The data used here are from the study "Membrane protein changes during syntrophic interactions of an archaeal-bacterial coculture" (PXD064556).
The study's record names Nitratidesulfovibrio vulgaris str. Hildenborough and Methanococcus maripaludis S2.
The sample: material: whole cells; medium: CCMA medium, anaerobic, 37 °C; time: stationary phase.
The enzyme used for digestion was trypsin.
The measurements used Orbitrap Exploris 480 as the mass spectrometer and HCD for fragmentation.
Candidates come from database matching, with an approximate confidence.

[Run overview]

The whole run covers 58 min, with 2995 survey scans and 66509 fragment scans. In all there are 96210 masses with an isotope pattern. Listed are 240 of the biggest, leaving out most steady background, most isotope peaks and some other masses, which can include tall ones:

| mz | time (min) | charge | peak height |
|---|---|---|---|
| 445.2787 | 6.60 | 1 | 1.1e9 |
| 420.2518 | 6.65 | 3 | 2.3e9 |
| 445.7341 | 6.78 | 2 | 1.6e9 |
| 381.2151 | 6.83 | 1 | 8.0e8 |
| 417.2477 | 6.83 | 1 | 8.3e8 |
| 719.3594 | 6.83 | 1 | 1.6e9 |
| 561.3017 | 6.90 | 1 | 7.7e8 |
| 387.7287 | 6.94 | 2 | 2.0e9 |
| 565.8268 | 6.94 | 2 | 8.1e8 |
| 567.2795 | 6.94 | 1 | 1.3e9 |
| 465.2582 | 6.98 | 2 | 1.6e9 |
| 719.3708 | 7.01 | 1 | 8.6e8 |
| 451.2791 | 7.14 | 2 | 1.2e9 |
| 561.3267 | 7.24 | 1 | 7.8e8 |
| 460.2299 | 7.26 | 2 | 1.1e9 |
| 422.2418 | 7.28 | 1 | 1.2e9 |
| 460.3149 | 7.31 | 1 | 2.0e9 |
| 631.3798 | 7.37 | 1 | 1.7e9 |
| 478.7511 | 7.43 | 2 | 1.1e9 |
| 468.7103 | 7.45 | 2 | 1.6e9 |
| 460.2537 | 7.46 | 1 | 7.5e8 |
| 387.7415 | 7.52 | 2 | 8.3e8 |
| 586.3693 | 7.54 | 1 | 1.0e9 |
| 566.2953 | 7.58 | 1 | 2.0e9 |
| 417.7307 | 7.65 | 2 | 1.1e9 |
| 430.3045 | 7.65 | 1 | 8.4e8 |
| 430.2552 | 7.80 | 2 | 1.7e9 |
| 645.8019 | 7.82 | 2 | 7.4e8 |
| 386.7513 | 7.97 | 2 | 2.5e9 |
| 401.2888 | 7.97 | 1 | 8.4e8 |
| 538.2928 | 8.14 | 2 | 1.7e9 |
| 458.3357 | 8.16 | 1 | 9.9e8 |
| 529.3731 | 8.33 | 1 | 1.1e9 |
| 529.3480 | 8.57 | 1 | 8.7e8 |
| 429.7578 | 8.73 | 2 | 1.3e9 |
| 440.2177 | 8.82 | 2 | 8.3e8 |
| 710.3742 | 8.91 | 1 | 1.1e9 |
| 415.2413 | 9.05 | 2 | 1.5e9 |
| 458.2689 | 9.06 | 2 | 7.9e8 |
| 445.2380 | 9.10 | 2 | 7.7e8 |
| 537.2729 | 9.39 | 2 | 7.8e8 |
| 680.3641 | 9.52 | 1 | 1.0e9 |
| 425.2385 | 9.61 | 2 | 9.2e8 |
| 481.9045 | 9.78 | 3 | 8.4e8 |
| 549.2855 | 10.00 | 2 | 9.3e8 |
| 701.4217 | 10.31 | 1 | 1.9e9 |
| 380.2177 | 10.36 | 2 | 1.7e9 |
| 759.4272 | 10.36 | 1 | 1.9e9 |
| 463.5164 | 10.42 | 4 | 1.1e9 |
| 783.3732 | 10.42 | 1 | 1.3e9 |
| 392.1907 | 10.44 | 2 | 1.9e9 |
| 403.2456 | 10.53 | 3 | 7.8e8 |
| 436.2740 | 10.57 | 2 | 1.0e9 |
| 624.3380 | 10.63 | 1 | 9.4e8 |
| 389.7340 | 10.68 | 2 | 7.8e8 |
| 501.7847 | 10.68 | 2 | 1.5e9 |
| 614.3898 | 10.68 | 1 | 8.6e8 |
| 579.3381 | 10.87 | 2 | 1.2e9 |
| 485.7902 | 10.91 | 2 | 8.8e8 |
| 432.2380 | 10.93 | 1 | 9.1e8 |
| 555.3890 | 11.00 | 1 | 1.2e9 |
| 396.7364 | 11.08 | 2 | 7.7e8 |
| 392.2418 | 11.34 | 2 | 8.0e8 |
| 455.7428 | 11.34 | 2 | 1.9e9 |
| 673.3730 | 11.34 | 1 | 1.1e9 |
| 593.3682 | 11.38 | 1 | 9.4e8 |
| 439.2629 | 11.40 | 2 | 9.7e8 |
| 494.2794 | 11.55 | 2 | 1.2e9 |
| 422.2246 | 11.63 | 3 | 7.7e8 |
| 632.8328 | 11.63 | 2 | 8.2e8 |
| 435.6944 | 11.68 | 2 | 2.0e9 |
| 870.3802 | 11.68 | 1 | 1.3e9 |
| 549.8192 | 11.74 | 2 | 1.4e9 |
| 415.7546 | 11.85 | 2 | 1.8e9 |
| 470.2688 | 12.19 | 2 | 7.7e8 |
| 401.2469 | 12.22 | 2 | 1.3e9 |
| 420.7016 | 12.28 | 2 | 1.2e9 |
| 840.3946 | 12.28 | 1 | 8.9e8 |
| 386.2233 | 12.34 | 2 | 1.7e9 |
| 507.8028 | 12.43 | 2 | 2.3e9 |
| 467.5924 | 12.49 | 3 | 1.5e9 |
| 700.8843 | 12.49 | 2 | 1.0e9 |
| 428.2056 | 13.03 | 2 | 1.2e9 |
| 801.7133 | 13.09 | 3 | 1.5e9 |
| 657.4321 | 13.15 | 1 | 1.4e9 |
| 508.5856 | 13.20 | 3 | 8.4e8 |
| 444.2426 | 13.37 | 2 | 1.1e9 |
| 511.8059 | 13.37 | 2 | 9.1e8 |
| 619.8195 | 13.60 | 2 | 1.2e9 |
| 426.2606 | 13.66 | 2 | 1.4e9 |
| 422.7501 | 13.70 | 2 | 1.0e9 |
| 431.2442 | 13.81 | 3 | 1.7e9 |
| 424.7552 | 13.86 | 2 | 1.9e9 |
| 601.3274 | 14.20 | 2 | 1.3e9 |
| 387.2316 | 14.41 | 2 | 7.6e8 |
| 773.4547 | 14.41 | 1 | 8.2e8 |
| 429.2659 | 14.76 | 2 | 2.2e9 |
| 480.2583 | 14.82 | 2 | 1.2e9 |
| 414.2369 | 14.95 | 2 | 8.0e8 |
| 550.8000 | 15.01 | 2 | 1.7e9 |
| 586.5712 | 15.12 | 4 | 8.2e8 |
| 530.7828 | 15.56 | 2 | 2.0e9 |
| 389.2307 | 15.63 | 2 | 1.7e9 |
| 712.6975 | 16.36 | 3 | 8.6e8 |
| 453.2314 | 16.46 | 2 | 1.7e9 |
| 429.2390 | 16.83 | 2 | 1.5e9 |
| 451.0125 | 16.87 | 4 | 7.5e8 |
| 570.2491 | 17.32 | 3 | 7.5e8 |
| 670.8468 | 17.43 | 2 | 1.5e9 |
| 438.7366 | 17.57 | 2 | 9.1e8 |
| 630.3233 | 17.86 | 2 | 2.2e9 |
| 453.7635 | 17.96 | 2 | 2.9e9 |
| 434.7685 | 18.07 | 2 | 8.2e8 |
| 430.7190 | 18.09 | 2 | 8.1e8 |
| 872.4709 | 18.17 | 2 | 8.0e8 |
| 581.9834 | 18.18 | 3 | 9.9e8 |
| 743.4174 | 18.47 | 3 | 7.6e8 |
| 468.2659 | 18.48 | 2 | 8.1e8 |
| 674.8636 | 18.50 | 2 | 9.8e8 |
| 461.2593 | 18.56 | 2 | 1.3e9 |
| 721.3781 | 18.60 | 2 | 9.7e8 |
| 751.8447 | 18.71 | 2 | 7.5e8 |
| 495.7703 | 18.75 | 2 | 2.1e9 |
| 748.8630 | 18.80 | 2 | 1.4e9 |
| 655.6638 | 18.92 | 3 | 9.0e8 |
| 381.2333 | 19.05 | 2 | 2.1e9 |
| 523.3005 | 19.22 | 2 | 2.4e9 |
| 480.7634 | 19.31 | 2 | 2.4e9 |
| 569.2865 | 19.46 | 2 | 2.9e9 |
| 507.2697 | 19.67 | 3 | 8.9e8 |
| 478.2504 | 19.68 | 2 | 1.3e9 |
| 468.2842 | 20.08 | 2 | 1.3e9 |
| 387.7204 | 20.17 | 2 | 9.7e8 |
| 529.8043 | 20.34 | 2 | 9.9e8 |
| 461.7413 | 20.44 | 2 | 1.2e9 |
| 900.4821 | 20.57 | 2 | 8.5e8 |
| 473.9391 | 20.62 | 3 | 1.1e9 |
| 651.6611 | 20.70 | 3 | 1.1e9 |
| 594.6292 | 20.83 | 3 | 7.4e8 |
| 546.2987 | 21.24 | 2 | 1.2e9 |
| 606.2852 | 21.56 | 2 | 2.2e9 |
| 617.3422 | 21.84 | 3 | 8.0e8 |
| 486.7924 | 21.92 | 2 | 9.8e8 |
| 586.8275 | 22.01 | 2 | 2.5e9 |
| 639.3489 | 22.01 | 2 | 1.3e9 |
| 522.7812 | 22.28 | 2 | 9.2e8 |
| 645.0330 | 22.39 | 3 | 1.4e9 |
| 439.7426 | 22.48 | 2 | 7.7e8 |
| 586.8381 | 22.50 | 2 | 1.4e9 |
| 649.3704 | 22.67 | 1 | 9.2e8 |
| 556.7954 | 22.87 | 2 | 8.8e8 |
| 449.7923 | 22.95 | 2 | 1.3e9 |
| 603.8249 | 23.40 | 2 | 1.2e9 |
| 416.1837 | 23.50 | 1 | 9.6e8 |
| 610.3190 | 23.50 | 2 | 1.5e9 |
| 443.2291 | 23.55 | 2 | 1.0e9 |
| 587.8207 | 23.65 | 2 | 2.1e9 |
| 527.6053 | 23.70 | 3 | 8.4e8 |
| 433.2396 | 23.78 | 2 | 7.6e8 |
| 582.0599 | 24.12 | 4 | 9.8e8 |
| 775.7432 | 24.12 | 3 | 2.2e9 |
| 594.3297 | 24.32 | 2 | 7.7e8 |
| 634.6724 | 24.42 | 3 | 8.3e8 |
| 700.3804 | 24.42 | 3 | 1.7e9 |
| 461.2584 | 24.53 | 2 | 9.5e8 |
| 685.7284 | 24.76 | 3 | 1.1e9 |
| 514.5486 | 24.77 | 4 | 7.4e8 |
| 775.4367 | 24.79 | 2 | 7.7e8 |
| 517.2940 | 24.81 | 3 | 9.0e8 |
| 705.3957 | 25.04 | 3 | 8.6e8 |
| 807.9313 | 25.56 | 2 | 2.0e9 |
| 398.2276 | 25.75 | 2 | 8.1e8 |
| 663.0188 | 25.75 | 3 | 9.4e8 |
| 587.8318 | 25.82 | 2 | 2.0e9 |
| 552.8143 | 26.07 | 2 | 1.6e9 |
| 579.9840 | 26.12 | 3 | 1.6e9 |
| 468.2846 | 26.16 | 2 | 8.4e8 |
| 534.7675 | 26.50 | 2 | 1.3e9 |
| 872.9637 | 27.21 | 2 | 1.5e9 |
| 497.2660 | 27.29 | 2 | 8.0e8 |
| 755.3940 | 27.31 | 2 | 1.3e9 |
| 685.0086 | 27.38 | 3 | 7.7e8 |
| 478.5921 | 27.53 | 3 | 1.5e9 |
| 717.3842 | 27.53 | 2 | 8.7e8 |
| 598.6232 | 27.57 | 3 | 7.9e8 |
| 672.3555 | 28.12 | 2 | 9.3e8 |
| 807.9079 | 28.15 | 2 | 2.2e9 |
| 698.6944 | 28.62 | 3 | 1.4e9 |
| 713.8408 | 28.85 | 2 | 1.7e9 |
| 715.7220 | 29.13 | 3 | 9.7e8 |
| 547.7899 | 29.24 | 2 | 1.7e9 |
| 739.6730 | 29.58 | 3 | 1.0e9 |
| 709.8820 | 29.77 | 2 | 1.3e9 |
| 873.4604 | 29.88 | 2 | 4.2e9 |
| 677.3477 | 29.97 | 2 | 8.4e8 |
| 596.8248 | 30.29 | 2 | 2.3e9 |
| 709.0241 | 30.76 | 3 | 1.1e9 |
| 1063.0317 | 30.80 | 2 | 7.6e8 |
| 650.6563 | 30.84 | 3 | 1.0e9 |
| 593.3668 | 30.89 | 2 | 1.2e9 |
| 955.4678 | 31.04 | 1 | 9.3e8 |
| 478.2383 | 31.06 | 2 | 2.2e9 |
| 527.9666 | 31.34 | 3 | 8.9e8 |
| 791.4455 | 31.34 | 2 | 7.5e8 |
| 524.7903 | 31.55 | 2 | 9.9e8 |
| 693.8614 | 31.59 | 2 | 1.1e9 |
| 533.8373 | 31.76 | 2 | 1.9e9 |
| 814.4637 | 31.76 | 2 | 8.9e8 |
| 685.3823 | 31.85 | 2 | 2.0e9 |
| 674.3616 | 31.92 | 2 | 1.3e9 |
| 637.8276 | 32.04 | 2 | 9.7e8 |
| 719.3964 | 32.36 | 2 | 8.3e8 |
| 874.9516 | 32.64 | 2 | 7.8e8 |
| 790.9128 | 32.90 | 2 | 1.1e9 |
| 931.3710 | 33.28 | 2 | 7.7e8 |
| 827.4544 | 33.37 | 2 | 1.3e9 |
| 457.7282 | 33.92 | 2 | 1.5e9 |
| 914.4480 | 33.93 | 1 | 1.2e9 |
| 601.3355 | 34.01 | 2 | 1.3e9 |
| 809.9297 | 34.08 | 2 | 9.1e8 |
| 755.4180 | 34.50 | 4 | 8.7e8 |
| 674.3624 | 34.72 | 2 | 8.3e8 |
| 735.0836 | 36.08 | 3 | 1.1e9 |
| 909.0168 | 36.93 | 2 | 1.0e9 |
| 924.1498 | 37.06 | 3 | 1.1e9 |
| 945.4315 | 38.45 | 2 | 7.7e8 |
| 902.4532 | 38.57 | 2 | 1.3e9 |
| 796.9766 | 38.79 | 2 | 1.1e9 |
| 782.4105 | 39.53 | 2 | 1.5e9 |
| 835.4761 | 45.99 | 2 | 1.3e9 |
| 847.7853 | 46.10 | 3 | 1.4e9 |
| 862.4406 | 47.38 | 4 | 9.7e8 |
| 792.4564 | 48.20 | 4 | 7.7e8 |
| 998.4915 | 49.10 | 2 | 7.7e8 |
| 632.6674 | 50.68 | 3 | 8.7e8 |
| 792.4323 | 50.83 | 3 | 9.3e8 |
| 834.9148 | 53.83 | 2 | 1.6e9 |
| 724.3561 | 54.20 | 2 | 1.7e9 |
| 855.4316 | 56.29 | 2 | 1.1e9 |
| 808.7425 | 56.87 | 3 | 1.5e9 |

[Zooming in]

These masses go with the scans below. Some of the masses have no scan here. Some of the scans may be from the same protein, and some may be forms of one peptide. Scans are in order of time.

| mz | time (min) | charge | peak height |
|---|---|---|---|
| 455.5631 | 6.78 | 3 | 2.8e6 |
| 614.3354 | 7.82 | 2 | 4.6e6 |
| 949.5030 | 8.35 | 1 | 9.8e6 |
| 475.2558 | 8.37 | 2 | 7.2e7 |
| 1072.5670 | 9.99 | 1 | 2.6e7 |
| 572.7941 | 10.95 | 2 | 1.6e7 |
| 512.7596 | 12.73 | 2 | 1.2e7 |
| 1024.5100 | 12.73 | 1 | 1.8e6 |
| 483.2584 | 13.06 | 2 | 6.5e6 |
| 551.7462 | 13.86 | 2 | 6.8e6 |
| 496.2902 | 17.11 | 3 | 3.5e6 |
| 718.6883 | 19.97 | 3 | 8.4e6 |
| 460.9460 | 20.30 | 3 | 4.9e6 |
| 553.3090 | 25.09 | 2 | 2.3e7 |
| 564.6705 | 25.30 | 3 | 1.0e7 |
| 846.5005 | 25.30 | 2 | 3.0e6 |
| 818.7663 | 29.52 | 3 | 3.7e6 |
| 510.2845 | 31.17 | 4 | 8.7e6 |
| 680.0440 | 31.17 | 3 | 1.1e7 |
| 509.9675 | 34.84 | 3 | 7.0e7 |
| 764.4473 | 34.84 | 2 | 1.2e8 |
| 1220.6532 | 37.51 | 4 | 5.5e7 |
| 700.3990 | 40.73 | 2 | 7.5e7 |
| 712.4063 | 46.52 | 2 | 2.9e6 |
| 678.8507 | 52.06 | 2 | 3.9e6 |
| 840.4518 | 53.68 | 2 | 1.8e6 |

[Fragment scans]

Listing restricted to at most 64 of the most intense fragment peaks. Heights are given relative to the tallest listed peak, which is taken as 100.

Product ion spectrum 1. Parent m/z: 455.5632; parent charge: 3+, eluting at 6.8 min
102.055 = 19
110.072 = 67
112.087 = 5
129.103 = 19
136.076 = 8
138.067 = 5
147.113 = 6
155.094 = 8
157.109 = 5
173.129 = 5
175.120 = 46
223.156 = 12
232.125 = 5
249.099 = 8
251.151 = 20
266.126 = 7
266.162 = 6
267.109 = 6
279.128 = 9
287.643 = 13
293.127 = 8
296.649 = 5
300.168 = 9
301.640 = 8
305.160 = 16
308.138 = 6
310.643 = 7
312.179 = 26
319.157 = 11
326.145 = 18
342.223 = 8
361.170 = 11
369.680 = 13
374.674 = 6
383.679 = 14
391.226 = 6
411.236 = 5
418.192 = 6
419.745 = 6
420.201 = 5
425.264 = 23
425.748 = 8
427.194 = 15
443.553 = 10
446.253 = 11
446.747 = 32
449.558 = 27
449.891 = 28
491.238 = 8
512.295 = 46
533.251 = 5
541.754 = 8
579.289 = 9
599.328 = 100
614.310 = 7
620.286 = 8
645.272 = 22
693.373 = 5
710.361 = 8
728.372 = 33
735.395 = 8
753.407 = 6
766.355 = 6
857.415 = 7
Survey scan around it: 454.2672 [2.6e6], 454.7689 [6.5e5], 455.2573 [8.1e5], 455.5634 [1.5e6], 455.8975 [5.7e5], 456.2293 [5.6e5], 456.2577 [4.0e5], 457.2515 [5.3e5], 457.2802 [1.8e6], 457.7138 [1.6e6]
Annotation:
599.328  y5+
110.072  H immonium
175.120  y1+
512.295  y4+
728.372  y6+
449.891  precursor-NH3+++
449.558  precursor-H2O+++
312.179  y2+
425.264  y3+
251.151  LH internal
102.055  E immonium
427.194  b7++
383.679  b6++
223.156  LH-CO internal
319.157  b5++
300.168  y5++
491.238  b4-NH3+
710.361  y6-H2O+
541.754  y9-NH3++
620.286  b5-NH3+
857.415  y7+
614.310  y10++
310.643  b5-NH3++
374.674  b6-H2O++
766.355  b6+
266.162  b2+
418.192  b7-H2O++
420.201  y7-H2O++
157.109  y1-H2O+
112.087  R-NH3 immonium
Peptide call: HKQNEESSLHR
How sure: 0.99

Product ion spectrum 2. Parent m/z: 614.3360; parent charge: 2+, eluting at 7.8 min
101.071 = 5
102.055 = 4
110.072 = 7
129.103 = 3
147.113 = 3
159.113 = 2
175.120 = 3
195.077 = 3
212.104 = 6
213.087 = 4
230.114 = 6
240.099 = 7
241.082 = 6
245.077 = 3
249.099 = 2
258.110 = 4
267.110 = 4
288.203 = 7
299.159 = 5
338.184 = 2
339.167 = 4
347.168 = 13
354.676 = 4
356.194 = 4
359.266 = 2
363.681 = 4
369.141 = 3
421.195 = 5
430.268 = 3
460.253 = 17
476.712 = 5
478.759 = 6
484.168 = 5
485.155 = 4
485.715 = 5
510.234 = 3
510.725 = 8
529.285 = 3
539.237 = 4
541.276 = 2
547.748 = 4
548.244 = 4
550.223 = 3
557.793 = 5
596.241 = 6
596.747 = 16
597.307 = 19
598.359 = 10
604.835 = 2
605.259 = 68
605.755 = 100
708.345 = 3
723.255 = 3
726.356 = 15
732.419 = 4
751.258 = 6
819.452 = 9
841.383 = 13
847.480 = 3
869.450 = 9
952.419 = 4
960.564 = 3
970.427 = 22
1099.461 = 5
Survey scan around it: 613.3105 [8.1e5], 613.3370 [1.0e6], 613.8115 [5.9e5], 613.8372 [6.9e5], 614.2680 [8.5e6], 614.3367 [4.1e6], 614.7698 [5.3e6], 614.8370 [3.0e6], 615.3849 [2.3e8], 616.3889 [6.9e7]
Annotation:
819.452  y7+
110.072  H immonium
478.759  y8++
101.071  Q immonium
557.793  y10++
732.419  y6+
529.285  y9++
129.103  y1-H2O+
147.113  y1+
Peptide call: IGTHSGRFPQK
How sure: 0.90
Likely also present: QEEDEHLRGD [z=2] - b2+ 258.110, y3+ 347.168, y4+ 460.253, y6+ 726.356, y7+ 841.383, y8+ 970.427

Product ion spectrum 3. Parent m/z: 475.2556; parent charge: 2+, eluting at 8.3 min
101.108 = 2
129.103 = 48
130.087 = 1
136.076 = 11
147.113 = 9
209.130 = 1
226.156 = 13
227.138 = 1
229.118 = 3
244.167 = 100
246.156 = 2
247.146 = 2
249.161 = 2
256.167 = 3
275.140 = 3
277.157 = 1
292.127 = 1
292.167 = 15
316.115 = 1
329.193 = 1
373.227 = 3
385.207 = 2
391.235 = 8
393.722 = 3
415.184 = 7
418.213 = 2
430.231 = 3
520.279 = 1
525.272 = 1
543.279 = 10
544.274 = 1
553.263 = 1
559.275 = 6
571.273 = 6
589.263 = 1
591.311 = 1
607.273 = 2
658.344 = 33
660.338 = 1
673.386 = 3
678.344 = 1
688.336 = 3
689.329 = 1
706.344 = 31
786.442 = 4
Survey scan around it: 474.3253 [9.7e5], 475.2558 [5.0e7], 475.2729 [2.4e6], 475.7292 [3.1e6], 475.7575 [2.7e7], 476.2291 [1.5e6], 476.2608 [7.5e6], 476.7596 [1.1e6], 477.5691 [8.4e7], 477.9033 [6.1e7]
Annotation:
244.167  y2+
129.103  y1-H2O+
658.344  y6+
706.344  b6+
292.167  b2+
226.156  y2-H2O+
136.076  Y immonium
147.113  y1+
391.235  b3+
415.184  VEAD internal
559.275  y5+
786.442  y7+
229.118  VE internal
275.140  b2-NH3+
430.231  y4+
393.722  y7++
688.336  b6-H2O+
373.227  b3-H2O+
385.207  y7-NH3++
101.108  K immonium
520.279  b4+
591.311  b5+
678.344  a6+
227.138  y2-NH3+
316.115  EAD internal
130.087  y1-NH3+
Peptide call: YKVEADPK
How sure: 0.99

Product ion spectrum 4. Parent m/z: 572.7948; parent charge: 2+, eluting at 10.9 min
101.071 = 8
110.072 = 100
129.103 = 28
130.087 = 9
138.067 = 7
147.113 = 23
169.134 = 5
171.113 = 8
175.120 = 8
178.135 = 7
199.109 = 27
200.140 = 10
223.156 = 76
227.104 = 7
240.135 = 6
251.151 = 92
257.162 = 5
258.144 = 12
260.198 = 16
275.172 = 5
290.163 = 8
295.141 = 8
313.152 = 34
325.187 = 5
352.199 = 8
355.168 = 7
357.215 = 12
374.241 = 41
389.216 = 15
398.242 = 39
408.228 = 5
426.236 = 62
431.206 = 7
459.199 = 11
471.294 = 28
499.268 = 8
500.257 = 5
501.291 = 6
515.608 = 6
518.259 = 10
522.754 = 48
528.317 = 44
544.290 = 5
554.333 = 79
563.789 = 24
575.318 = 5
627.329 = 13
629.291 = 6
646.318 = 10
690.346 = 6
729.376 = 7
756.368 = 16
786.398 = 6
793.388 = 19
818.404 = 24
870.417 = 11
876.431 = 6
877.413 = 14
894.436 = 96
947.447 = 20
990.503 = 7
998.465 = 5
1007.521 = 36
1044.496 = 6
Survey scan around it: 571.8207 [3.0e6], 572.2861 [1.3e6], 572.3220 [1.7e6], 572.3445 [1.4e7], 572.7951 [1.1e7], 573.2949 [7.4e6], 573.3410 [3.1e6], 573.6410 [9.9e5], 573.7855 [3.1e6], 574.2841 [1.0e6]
Annotation:
110.072  H immonium
894.436  y7+
251.151  b2+
223.156  a2+
1007.521  y8+
129.103  y1-H2O+
563.789  precursor-H2O++
147.113  y1+
793.388  y6+
756.368  b6+
389.216  y3+
877.413  y7-NH3+
627.329  b5+
258.144  y2-NH3+
870.417  b7+
518.259  y4+
646.318  y5+
130.087  y1-NH3+
352.199  b3+
499.268  b4+
101.071  Q immonium
629.291  y5-NH3+
876.431  y7-H2O+
998.465  b8+
275.172  y2+
257.162  y2-H2O+
Peptide call: HLTFQENQK
How sure: 0.99
Likely also present: VPEGADEATVR [z=2] - y1+ 175.120, y5+ 575.318, y6+ 690.346, y8+ 818.404, y9+ 947.447, y10+ 1044.496

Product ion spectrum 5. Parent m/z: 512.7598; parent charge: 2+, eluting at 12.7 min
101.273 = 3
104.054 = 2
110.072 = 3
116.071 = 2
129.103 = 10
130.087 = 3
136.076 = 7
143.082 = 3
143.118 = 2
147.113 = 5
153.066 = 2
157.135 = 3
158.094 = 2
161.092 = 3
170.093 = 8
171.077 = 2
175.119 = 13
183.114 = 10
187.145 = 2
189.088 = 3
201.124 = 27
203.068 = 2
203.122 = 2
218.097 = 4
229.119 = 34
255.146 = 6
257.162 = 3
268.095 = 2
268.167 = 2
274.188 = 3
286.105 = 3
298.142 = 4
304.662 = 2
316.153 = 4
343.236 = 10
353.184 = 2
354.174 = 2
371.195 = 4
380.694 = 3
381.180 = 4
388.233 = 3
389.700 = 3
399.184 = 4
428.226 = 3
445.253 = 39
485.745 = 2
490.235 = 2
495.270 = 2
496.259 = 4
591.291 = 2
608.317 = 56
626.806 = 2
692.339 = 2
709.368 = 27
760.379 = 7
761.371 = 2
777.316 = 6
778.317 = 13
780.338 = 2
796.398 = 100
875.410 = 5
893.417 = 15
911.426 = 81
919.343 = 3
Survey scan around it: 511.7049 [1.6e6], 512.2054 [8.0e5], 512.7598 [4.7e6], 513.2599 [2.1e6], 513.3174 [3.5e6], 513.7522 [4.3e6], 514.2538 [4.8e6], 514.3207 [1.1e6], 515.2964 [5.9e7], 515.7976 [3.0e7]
Annotation:
796.398  y7+
911.426  y8+
608.317  y5+
445.253  y4+
229.119  b2+
201.124  a2+
709.368  y6+
893.417  y8-H2O+
175.119  y1+
136.076  Y immonium
298.142  b3-H2O+
316.153  b3+
161.092  ST-CO internal
388.233  y3+
189.088  ST internal
274.188  y2+
428.226  y4-NH3+
257.162  y2-NH3+
389.700  y7-H2O++
304.662  y5++
158.094  y1-NH3+
591.291  y5-NH3+
203.068  DS internal
692.339  y6-NH3+
171.077  ST-H2O internal
Peptide call: IDSTYGNVR
How sure: 0.99

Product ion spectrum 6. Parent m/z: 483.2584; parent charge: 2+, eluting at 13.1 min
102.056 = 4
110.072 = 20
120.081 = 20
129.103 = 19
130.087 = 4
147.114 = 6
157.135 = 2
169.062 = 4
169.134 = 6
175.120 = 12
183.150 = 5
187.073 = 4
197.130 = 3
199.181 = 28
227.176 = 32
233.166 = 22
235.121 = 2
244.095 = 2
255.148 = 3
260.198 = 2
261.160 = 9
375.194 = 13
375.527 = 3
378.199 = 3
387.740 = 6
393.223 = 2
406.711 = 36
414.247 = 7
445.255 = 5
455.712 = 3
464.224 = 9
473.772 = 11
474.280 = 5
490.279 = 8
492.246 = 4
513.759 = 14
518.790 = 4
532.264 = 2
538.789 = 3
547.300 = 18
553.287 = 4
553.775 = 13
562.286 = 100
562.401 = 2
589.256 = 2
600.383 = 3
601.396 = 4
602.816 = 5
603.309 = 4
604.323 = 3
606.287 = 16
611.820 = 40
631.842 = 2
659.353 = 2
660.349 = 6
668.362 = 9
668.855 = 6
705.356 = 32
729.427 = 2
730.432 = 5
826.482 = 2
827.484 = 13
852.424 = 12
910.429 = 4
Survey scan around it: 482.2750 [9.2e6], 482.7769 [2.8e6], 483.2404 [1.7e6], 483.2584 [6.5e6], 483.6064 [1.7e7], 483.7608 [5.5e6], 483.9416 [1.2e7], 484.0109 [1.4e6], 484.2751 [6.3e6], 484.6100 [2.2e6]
Annotation:
705.356  y7+
233.166  a2+
120.081  F immonium
129.103  y1-H2O+
606.287  y6+
852.424  y8+
261.160  b2+
147.114  y1+
474.280  b4+
492.246  y5+
130.087  y1-NH3+
378.199  y4+
589.256  y6-NH3+
Peptide call: LFVNNSSGK
How sure: 0.99

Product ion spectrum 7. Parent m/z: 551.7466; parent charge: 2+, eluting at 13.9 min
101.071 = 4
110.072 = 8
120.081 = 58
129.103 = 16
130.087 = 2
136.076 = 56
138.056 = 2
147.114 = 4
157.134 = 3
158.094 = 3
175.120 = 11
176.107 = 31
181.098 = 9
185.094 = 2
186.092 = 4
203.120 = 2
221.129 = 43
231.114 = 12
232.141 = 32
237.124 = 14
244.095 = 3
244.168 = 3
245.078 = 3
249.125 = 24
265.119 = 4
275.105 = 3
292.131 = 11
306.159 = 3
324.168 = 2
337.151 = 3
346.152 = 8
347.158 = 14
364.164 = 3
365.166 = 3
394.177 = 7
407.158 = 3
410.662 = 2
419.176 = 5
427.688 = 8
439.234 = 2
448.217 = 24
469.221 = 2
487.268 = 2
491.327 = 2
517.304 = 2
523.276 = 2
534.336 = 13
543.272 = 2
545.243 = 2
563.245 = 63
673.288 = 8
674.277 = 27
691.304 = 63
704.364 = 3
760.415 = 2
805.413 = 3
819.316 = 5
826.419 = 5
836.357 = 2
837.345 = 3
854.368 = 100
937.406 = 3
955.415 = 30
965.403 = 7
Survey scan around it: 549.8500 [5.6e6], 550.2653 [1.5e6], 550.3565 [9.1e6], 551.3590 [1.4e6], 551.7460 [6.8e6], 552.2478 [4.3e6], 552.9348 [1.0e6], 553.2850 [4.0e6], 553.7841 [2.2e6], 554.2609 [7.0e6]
Annotation:
854.368  y7+
563.245  y5+
691.304  y6+
120.081  F immonium
136.076  Y immonium
221.129  a2+
232.141  y2+
955.415  y8+
674.277  y6-NH3+
249.125  b2+
448.217  y4+
237.124  TY-CO internal
231.114  b2-H2O+
175.120  y1+
292.131  YQ internal
427.688  y7++
346.152  y6++
673.288  y6-H2O+
394.177  b3-H2O+
419.176  y7-NH3++
101.071  Q immonium
265.119  TY internal
937.406  y8-H2O+
158.094  y1-NH3+
337.151  y6-H2O++
407.158  YQD internal
837.345  y7-NH3+
244.095  QD internal
836.357  y7-H2O+
Peptide call: FTYQDTDGR
How sure: 0.99

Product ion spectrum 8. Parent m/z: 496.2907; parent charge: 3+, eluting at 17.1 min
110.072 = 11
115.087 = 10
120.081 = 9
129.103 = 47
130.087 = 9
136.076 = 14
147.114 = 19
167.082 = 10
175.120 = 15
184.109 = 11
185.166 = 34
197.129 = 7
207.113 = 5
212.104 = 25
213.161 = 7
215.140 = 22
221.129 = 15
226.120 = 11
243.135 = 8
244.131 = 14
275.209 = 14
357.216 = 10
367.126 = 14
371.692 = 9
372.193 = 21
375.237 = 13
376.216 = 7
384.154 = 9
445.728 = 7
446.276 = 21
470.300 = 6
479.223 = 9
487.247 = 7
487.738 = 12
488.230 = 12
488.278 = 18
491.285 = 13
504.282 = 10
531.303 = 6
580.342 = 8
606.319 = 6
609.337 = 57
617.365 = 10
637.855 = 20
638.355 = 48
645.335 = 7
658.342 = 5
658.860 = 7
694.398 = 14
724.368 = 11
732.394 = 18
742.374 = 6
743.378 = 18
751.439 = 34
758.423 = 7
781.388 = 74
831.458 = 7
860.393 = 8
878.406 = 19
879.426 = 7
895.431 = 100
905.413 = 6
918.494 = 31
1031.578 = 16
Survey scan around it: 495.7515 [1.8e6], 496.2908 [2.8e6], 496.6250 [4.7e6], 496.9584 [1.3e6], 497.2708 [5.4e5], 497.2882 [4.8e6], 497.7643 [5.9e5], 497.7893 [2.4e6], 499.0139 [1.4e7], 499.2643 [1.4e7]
Annotation:
129.103  y1-H2O+
185.166  a2+
918.494  y8+
637.855  y11++
147.114  y1+
732.394  y6+
1031.578  y9+
244.131  y4-NH3++
694.398  y12++
275.209  y2+
504.282  y4+
357.216  IDK internal
617.365  y5+
130.087  y1-NH3+
580.342  y10++
213.161  b2+
831.458  y7+
470.300  IDKI internal
Peptide call: VIDKISVDLNDKK
How sure: 0.99

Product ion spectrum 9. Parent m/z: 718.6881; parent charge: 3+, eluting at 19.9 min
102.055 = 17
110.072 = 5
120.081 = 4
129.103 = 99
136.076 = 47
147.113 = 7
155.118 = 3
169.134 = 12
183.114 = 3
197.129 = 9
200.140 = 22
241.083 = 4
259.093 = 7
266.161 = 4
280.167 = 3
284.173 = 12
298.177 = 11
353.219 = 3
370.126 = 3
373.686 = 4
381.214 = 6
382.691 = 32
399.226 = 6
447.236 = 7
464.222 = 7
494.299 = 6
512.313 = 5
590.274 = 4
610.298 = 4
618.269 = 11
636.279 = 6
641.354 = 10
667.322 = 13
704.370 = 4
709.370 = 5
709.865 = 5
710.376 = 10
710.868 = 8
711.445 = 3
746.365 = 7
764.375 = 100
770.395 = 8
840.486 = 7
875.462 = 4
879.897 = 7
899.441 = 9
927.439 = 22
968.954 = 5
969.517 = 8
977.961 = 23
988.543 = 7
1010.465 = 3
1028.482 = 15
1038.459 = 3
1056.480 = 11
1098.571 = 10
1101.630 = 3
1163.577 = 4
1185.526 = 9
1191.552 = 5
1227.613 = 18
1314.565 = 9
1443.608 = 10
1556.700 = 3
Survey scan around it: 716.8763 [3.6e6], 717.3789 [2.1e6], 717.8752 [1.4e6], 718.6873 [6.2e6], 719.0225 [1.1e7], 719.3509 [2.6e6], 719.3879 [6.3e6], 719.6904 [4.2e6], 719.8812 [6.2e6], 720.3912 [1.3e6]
Annotation:
764.375  y6+
129.103  y1-H2O+
136.076  Y immonium
382.691  y6++
977.961  y16++
200.140  b2+
927.439  y7+
1227.613  b11+
102.055  E immonium
667.322  y5+
284.173  y2+
169.134  PV-CO internal
298.177  PVT internal
1056.480  y8+
618.269  PGYYH internal
641.354  PVTTLE internal
1098.571  b10+
1443.608  y11+
1185.526  y9+
1314.565  y10+
197.129  PV internal
259.093  EE internal
464.222  y7++
447.236  y3+
840.486  b8+
147.113  y1+
879.897  y14++
399.226  PVTT internal
110.072  H immonium
512.313  PVTTL internal
968.954  y16-H2O++
266.161  y2-H2O+
241.083  EE-H2O internal
610.298  y4+
711.445  b7+
280.167  b3-NH3+
1556.700  y12+
183.114  b2-NH3+
Peptide call: AKPVTTLEEEEYPGYYHK
How sure: 0.99

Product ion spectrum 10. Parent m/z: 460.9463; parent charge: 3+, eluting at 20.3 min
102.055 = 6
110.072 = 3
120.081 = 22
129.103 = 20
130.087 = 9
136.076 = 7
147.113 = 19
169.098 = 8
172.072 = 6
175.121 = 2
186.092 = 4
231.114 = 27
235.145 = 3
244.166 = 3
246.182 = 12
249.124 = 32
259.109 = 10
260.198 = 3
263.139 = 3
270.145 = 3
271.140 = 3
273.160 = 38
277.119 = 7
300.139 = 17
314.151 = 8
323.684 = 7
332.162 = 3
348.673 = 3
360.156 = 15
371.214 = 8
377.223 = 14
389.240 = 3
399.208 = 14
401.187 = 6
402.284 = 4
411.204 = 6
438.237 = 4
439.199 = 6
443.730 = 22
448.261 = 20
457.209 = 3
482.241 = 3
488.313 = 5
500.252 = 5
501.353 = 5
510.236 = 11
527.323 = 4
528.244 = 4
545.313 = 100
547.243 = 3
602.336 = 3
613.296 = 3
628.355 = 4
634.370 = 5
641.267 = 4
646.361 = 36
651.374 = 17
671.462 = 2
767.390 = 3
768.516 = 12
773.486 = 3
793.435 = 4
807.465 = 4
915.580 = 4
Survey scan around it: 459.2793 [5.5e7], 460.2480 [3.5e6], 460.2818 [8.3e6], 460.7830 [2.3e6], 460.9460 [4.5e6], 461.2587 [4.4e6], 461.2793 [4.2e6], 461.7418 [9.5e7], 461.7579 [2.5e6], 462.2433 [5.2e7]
Annotation:
120.081  F immonium
129.103  y1-H2O+
147.113  y1+
768.516  y7+
130.087  y1-NH3+
501.353  y4+
634.370  y11++
915.580  y8+
402.284  y3+
110.072  H immonium
767.390  b7+
671.462  y6+
Peptide call: INTHFPGLVVRK
How sure: 0.90
Likely also present: NGVYVELK [z=2] - b2+ 172.072, y2+ 260.198, b3+ 271.140, y3+ 389.240, y4+ 488.313, y5+ 651.374, y7+ 807.465

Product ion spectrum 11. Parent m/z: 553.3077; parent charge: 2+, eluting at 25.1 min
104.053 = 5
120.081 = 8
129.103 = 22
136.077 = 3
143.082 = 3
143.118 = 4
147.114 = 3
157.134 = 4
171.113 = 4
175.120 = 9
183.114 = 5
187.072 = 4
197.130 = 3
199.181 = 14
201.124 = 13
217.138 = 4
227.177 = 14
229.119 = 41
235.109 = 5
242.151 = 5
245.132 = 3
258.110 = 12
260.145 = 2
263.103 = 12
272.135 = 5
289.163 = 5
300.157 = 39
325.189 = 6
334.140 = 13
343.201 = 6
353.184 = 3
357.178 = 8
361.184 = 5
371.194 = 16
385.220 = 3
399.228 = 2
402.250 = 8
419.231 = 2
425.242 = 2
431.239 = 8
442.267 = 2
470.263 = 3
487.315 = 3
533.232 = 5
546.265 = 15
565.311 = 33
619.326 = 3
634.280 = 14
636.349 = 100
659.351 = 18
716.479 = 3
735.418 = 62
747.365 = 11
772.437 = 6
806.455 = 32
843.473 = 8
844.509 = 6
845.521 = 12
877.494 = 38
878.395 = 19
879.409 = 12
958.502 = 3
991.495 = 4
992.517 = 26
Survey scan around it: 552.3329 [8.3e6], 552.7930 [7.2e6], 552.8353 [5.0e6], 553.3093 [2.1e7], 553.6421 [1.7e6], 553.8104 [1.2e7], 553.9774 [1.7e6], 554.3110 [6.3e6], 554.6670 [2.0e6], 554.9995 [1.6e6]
Annotation:
636.349  y5+
735.418  y6+
229.119  b2+
300.157  b3+
877.494  y8+
565.311  y4+
806.455  y7+
992.517  y9+
371.194  b4+
201.124  a2+
258.110  DAA internal
175.120  y1+
402.250  y3+
357.178  DAAV internal
343.201  a4+
235.109  AY internal
289.163  y2+
242.151  AAV internal
272.135  y2-NH3+
187.072  DA internal
171.113  AV internal
143.118  AV-CO internal
143.082  AA internal
470.263  b5+
619.326  y5-NH3+
353.184  b4-H2O+
136.077  Y immonium
385.220  y3-NH3+
442.267  a5+
Peptide call: LDAAVAYLNR
How sure: 0.99

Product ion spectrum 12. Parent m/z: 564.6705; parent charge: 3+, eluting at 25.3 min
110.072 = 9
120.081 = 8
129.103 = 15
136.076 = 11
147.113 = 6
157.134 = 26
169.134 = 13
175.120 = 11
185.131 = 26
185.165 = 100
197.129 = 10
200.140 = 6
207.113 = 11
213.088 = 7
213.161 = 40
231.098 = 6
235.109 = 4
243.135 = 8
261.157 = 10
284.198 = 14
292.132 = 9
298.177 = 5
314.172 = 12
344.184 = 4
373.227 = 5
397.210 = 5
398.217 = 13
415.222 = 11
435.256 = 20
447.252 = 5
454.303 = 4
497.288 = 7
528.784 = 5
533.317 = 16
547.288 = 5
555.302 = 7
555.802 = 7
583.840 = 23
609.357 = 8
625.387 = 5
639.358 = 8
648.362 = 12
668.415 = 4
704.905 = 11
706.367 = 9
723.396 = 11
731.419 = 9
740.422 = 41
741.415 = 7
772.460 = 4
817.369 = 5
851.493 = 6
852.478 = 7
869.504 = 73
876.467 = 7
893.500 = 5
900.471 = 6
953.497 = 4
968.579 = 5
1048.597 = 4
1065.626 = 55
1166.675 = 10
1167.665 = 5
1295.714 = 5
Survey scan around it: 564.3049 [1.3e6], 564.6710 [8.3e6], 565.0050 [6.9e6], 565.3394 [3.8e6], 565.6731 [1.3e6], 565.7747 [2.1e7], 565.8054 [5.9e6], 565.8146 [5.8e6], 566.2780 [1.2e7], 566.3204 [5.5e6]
Annotation:
185.165  a2+
869.504  y7+
1065.626  y9+
740.422  y13++
213.161  b2+
185.131  IA internal
157.134  IA-CO internal
583.840  y10++
435.256  y7++
533.317  y9++
129.103  y1-H2O+
284.198  b3+
169.134  PV-CO internal
398.217  y3+
648.362  y11++
314.172  ALE internal
704.905  y12++
415.222  ALET internal
723.396  PFKVHN internal
261.157  y2+
1166.675  y10+
197.129  PV internal
731.419  y13-H2O++
110.072  H immonium
639.358  y11-H2O++
243.135  LE internal
120.081  F immonium
609.357  PFKVH internal
497.288  y4+
852.478  y7-NH3+
213.088  ET-H2O internal
231.098  ET internal
147.113  y1+
1295.714  y11+
625.387  y5+
298.177  TPV internal
968.579  y8+
373.227  PFK internal
344.184  LET internal
1048.597  y9-NH3+
668.415  PVPFKV internal
Peptide call: VIALETPVPFKVHNK
How sure: 0.99

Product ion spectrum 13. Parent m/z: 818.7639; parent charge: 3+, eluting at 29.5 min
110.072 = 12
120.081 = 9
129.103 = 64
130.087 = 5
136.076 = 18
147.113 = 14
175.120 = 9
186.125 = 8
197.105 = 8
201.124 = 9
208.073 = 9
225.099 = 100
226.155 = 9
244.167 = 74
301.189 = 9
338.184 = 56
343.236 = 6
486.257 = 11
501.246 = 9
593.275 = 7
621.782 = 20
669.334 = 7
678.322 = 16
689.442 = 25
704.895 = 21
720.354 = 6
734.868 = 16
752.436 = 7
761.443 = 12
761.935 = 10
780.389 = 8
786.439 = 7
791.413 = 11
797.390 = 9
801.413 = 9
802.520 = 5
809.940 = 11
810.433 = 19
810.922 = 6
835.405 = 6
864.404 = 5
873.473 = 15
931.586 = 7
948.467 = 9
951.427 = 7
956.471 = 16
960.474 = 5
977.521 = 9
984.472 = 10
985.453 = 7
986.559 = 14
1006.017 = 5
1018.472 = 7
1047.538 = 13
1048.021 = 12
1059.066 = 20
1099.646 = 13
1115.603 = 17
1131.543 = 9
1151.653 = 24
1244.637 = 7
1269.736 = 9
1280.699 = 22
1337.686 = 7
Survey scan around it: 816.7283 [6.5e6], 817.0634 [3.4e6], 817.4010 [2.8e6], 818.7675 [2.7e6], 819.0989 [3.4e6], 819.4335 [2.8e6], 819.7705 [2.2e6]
Annotation:
225.099  b2+
244.167  y2+
129.103  y1-H2O+
338.184  b3+
1059.066  y20++
621.782  b11++
136.076  Y immonium
1115.603  y21++
956.471  b18++
734.868  b13++
678.322  b12++
873.473  y9+
986.559  y10+
147.113  y1+
1047.538  b20-H2O++
1099.646  y11+
110.072  H immonium
791.413  b14++
501.246  b4+
226.155  y2-H2O+
977.521  y19++
201.124  IS internal
120.081  F immonium
1269.736  y13+
197.105  a2+
951.427  b8+
593.275  b10++
786.439  y8+
752.436  y15++
343.236  y3+
1006.017  b19++
864.404  b7+
130.087  y1-NH3+
Peptide call: SHIYSEFSPHGILISGGEVTVPK
How sure: 0.99

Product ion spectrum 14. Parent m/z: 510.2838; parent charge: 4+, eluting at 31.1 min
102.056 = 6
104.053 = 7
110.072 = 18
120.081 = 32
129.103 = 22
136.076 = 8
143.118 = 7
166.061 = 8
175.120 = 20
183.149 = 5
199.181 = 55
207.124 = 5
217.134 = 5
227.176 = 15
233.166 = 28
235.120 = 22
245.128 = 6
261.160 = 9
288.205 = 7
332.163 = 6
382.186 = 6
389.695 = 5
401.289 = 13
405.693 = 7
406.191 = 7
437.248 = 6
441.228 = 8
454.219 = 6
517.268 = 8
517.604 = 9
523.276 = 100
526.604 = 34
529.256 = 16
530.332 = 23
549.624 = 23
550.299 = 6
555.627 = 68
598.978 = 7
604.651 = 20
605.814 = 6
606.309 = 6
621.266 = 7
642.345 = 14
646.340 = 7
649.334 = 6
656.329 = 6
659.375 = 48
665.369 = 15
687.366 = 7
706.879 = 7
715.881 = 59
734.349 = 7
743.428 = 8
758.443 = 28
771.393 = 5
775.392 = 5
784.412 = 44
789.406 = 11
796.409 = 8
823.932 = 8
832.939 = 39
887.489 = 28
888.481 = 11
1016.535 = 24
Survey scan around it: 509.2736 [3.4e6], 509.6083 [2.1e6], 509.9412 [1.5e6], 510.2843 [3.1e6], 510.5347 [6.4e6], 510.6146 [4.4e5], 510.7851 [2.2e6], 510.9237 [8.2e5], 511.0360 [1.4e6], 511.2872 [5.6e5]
Annotation:
523.276  y14+++
555.627  y15+++
715.881  y13++
199.181  a2+
659.375  y5+
784.412  y14++
832.939  y15++
120.081  F immonium
758.443  y6+
233.166  LF-CO internal
887.489  y7+
1016.535  y8+
530.332  y4+
235.120  PH internal
175.120  y1+
604.651  y16+++
110.072  H immonium
227.176  b2+
642.345  y17+++
401.289  y3+
261.160  LF internal
823.932  y15-H2O++
687.366  y12++
706.879  y13-H2O++
288.205  y2+
102.056  E immonium
382.186  FPH internal
245.128  FP internal
217.134  FP-CO internal
207.124  PH-CO internal
Peptide call: ILFPHGGATKEEVEELLR
How sure: 0.99

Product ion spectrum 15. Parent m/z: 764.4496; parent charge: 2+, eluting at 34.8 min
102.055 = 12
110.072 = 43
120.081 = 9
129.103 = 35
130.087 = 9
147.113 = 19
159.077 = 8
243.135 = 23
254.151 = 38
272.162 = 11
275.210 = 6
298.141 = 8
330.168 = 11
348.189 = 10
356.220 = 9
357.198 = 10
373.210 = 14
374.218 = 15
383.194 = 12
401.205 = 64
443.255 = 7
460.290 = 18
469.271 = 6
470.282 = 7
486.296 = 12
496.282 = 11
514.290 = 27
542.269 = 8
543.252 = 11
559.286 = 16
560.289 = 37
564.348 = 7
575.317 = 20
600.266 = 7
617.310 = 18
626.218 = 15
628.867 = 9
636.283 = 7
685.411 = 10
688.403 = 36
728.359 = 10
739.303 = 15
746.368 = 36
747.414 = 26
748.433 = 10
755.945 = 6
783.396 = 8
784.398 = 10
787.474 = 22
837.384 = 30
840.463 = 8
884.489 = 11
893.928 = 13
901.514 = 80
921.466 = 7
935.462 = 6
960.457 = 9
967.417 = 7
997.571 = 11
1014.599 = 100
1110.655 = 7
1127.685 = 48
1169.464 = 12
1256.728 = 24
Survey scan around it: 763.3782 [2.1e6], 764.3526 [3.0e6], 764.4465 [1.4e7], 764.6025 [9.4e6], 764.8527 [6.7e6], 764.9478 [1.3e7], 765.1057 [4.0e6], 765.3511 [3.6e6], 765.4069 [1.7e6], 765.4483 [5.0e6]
Annotation:
1014.599  y9+
901.514  y8+
401.205  b4+
1127.685  y10+
254.151  b3-H2O+
688.403  y6+
129.103  y1-H2O+
514.290  b5+
1256.728  y11+
243.135  LE internal
787.474  y7+
575.317  y5+
147.113  y1+
460.290  y4+
373.210  a4+
102.055  E immonium
486.296  a5+
383.194  b4-H2O+
997.571  y9-NH3+
330.168  SLE internal
884.489  y8-NH3+
272.162  b3+
496.282  b5-H2O+
685.411  y12++
356.220  LEI internal
628.867  y11++
130.087  y1-NH3+
159.077  b2+
443.255  SLEI internal
564.348  y10++
1110.655  y10-NH3+
275.210  y2+
Peptide call: ASLEILNVLDNAKK
How sure: 0.99

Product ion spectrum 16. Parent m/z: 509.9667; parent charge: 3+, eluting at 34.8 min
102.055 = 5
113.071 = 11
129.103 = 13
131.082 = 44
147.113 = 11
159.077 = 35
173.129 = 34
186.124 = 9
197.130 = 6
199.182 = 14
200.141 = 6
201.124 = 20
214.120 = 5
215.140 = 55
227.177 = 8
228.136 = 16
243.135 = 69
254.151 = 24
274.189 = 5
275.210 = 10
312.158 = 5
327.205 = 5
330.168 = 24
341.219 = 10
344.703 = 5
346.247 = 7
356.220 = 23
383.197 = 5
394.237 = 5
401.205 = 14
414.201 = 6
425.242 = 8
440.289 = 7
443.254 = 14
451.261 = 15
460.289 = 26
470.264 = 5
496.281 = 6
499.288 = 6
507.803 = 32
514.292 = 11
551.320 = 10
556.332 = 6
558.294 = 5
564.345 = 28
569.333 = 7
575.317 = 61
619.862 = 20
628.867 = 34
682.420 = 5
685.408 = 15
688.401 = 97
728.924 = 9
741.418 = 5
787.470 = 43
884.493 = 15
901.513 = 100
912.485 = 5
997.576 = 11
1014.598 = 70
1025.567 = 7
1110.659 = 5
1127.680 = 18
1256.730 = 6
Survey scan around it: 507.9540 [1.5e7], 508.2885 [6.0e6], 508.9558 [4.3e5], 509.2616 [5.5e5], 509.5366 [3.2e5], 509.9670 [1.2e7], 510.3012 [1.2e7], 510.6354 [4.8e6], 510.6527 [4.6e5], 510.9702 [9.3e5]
Same neutral mass as scan 15, at another charge and at about the same time. Shared peaks include that scan's y7+, y8+, y9+, y10+, y10++, y11+, y11++ and y12++.
Annotation:
901.513  y8+
688.401  y6+
1014.598  y9+
243.135  LE internal
575.317  y5+
215.140  LE-CO internal
131.082  a2+
787.470  y7+
159.077  b2+
628.867  y11++
173.129  SL-CO internal
507.803  y9++
564.345  y10++
460.289  y4+
330.168  SLE internal
254.151  b3-H2O+
356.220  LEI internal
201.124  SL internal
619.862  y11-H2O++
1127.680  y10+
228.136  LN internal
884.493  y8-NH3+
451.261  y8++
685.408  y12++
199.182  IL-CO internal
401.205  b4+
443.254  SLEI internal
129.103  y1-H2O+
997.576  y9-NH3+
147.113  y1+
514.292  b5+
341.219  ILN internal
275.210  y2+
186.124  NV-CO internal
728.924  y13++
227.177  IL internal
346.247  y3+
440.289  ILNV internal
496.281  b5-H2O+
414.201  LDNA internal
200.141  AK internal
499.288  y9-NH3++
1256.730  y11+
344.703  y6++
741.418  b7+
312.158  SLE-H2O internal
470.264  EILN internal
1110.659  y10-NH3+
102.055  E immonium
558.294  y5-NH3+
394.237  y7++
327.205  LNV internal
214.120  NV internal
383.197  b4-H2O+
Peptide call: ASLEILNVLDNAKK
How sure: 0.99

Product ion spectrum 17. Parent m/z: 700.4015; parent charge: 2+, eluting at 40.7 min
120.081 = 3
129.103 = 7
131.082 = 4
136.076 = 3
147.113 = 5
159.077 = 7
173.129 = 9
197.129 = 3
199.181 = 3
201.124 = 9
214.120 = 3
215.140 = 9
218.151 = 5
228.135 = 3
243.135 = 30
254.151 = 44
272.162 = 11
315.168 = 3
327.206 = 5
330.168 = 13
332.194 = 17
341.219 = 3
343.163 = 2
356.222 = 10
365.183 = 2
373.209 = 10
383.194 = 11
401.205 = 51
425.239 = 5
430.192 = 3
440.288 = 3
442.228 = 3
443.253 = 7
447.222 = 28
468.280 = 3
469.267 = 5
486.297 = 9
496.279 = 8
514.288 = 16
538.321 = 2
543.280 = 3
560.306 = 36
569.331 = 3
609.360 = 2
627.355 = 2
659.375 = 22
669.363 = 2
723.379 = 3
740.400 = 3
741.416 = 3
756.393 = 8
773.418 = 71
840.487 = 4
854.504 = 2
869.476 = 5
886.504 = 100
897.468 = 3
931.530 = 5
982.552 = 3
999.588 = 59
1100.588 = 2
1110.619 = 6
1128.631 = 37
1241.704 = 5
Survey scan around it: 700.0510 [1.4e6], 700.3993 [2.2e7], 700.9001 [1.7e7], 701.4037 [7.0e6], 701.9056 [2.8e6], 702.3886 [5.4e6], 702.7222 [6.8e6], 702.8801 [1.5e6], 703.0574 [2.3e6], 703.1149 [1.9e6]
Compared with scan 16, the neutral mass is about 128.09 Da lighter. Shared peaks include scan 16's b2+, b4+, b5+, b7+ and y1+. Shifted by that mass: that scan's y3+ to 218.151 (y2+ here), y4+ to 332.194 (y3+ here), y5+ to 447.222 (y4+ here), y6+ to 560.306 (y5+ here), y7+ to 659.375 (y6+ here).
Annotation:
886.504  y8+
773.418  y7+
999.588  y9+
401.205  b4+
254.151  b3-H2O+
1128.631  y10+
560.306  y5+
243.135  LE internal
447.222  y4+
659.375  y6+
332.194  y3+
514.288  b5+
330.168  SLE internal
272.162  b3+
383.194  b4-H2O+
373.209  a4+
356.222  LEI internal
215.140  LE-CO internal
486.297  a5+
201.124  y2-NH3+
496.279  b5-H2O+
756.393  y7-NH3+
129.103  y1-H2O+
443.253  SLEI internal
159.077  b2+
1110.619  y10-H2O+
869.476  y8-NH3+
1241.704  y11+
147.113  y1+
327.206  LNV internal
218.151  y2+
840.487  b8+
131.082  a2+
430.192  y4-NH3+
228.135  LN internal
982.552  y9-NH3+
341.219  ILN internal
741.416  b7+
440.288  ILNV internal
543.280  y5-NH3+
442.228  NVLD internal
315.168  y3-NH3+
214.120  NV internal
609.360  b6-H2O+
343.163  LDN internal
Peptide call: ASLEILNVLDNAK
How sure: 0.99

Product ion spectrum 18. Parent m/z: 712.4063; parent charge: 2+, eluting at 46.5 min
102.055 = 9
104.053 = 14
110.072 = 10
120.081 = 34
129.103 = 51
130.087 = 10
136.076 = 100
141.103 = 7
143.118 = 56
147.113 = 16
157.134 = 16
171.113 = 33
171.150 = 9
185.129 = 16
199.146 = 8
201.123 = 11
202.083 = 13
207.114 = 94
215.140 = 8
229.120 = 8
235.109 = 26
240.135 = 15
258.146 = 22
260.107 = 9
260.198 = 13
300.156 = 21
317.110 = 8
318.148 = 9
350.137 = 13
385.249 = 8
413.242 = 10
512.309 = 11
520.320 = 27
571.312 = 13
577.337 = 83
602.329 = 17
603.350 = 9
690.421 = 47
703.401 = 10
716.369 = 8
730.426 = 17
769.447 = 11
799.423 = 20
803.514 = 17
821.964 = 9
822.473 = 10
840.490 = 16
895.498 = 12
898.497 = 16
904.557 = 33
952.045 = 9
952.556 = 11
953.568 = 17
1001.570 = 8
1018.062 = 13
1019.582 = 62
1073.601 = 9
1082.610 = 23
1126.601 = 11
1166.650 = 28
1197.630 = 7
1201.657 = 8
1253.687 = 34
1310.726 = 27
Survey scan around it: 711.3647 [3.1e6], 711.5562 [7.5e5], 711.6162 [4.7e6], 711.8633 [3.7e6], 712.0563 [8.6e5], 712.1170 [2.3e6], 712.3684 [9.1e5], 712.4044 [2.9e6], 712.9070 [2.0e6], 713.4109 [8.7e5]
Annotation:
136.076  Y immonium
207.114  SF-CO internal
577.337  y5+
1019.582  y9+
143.118  a2+
129.103  y1-H2O+
690.421  y6+
1253.687  y11+
120.081  F immonium
171.113  b2+
904.557  y8+
1166.650  y10+
520.320  y4+
235.109  SF internal
258.146  b3+
803.514  y7+
147.113  y1+
240.135  b3-H2O+
350.137  SFD internal
260.198  y2+
201.123  LS internal
130.087  y1-NH3+
318.148  GPY internal
385.249  TLLG internal
1001.570  y9-H2O+
716.369  b7-H2O+
215.140  TL internal
Peptide call: GLSFDTLLGPYLK
How sure: 0.90

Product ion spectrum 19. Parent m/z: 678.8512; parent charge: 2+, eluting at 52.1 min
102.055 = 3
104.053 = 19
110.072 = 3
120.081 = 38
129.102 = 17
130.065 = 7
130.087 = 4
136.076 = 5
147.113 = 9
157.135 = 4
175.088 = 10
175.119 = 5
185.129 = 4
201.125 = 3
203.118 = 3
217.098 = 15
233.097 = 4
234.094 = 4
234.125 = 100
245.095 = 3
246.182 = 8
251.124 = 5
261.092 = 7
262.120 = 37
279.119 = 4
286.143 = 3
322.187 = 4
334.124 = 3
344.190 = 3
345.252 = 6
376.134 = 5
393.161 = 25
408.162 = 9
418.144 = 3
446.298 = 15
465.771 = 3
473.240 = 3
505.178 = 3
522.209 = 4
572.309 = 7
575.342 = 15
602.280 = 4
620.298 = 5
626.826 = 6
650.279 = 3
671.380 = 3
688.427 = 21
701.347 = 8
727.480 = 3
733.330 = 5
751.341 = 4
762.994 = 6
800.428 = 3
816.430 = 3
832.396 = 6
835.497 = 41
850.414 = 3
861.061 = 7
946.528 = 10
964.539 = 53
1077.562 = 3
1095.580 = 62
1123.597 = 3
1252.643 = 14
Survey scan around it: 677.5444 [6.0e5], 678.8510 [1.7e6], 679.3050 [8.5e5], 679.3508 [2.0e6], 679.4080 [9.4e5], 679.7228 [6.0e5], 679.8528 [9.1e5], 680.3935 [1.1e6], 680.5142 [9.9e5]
Annotation:
234.125  a2+
1095.580  y9+
964.539  y8+
835.497  y7+
120.081  F immonium
262.120  b2+
393.161  b3+
688.427  y6+
104.053  M immonium
129.102  y1-H2O+
446.298  y4+
575.342  y5+
946.528  y8-H2O+
147.113  y1+
408.162  FME internal
246.182  y2+
261.092  ME internal
345.252  y3+
376.134  b3-NH3+
251.124  FM-CO internal
233.097  ME-CO internal
130.087  y1-NH3+
522.209  b4+
279.119  FM internal
245.095  b2-NH3+
201.125  TV internal
1077.562  y9-H2O+
102.055  E immonium
505.178  b4-NH3+
Peptide call: NFMEFLETVVK
How sure: 0.99

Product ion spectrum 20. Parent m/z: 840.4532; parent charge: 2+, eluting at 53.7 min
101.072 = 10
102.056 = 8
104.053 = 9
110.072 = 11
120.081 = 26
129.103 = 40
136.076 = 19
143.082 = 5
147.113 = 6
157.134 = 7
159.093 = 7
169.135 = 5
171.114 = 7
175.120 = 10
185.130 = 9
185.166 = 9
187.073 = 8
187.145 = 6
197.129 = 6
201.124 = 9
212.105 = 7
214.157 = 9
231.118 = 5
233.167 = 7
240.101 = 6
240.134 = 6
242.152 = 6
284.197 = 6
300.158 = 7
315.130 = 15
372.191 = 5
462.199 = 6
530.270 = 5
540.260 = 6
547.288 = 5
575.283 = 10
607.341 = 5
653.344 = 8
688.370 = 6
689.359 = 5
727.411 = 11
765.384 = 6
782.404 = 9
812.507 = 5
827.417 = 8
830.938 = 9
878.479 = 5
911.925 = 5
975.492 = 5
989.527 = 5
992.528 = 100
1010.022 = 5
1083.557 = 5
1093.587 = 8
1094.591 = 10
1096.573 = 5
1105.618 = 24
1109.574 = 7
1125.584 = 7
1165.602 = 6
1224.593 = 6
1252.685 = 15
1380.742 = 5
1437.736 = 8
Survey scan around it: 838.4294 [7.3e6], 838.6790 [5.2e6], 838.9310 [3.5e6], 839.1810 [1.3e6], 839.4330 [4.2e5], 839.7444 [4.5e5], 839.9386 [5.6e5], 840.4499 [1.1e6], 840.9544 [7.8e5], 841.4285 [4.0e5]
Annotation:
992.528  y8+
120.081  F immonium
1105.618  y9+
1252.685  y10+
315.130  GEQ internal
101.072  Q immonium
175.120  y1+
575.283  b5+
104.053  M immonium
782.404  y6+
102.056  E immonium
653.344  y5+
171.114  b2+
300.158  b3+
688.370  b6+
540.260  y4+
462.199  GEQF internal
1380.742  y11+
547.288  a5+
975.492  y8-NH3+
Peptide call: IGEQFLPLEIMFSR
How sure: 0.99

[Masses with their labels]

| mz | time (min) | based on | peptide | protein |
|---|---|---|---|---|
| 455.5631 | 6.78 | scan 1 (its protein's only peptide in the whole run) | HKQNEESSLHR | Putative anti-sigma regulatory factor, serine/threonine protein kinase (A0A0H3A6U8) (rests on one peptide) |
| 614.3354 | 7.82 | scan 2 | IGTHSGRFPQK | rpl22 |
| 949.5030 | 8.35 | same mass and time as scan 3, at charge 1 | YKVEADPK | rpl22 |
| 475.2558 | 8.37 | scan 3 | YKVEADPK | rpl22 |
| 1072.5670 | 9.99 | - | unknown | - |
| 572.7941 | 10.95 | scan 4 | HLTFQENQK | Uncharacterized protein (Q72AH6) |
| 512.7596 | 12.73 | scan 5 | IDSTYGNVR | Uncharacterized protein (Q72AH6) |
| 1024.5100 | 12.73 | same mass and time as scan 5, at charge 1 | IDSTYGNVR | Uncharacterized protein (Q72AH6) |
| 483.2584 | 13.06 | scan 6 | LFVNNSSGK | Uncharacterized protein (Q72AH6) |
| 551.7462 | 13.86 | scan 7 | FTYQDTDGR | Uncharacterized protein (Q72AH6) |
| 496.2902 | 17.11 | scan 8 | VIDKISVDLNDKK | Uncharacterized protein (Q72AH6) |
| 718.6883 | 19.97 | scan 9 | AKPVTTLEEEEYPGYYHK | Uncharacterized protein (Q72AH6) |
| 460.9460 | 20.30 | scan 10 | INTHFPGLVVRK | Uncharacterized protein (Q72AH6) |
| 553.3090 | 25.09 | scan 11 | LDAAVAYLNR | rpl22 |
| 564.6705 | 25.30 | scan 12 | VIALETPVPFKVHNK | rpl22 |
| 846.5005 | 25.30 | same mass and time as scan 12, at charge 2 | VIALETPVPFKVHNK | rpl22 |
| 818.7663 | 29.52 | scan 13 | SHIYSEFSPHGILISGGEVTVPK | Uncharacterized protein (Q72AH6) |
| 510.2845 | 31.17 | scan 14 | ILFPHGGATKEEVEELLR | Uncharacterized protein (Q72AH6) |
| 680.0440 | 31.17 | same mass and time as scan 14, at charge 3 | ILFPHGGATKEEVEELLR | Uncharacterized protein (Q72AH6) |
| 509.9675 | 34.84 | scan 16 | ASLEILNVLDNAKK | rpl22 |
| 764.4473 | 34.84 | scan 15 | ASLEILNVLDNAKK | rpl22 |
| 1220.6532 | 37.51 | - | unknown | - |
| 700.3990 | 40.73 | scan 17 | ASLEILNVLDNAK | rpl22 |
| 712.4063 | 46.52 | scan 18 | GLSFDTLLGPYLK | Uncharacterized protein (Q72AH6) |
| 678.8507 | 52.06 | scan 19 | NFMEFLETVVK | Uncharacterized protein (Q72AH6) |
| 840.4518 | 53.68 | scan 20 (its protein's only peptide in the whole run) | IGEQFLPLEIMFSR | dnaB (rests on one peptide) |

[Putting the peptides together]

- Scans 2, 3, 11, 12, 15, 16 and 17: 6 peptides of Large ribosomal subunit protein uL22 (rpl22, P62649, Methanococcus maripaludis). These scans cover residues 6-13, 42-66 and 75-99 of its 153 residues.
- Scans 4, 5, 6, 7, 8, 9, 10, 13, 14, 18 and 19: 11 peptides of Uncharacterized protein (DVU_2019, Q72AH6, Nitratidesulfovibrio vulgaris). These scans cover residues 8-19, 88-100, 230-261, 421-438, 454-489, 526-547 and 567-577 of its 689 residues.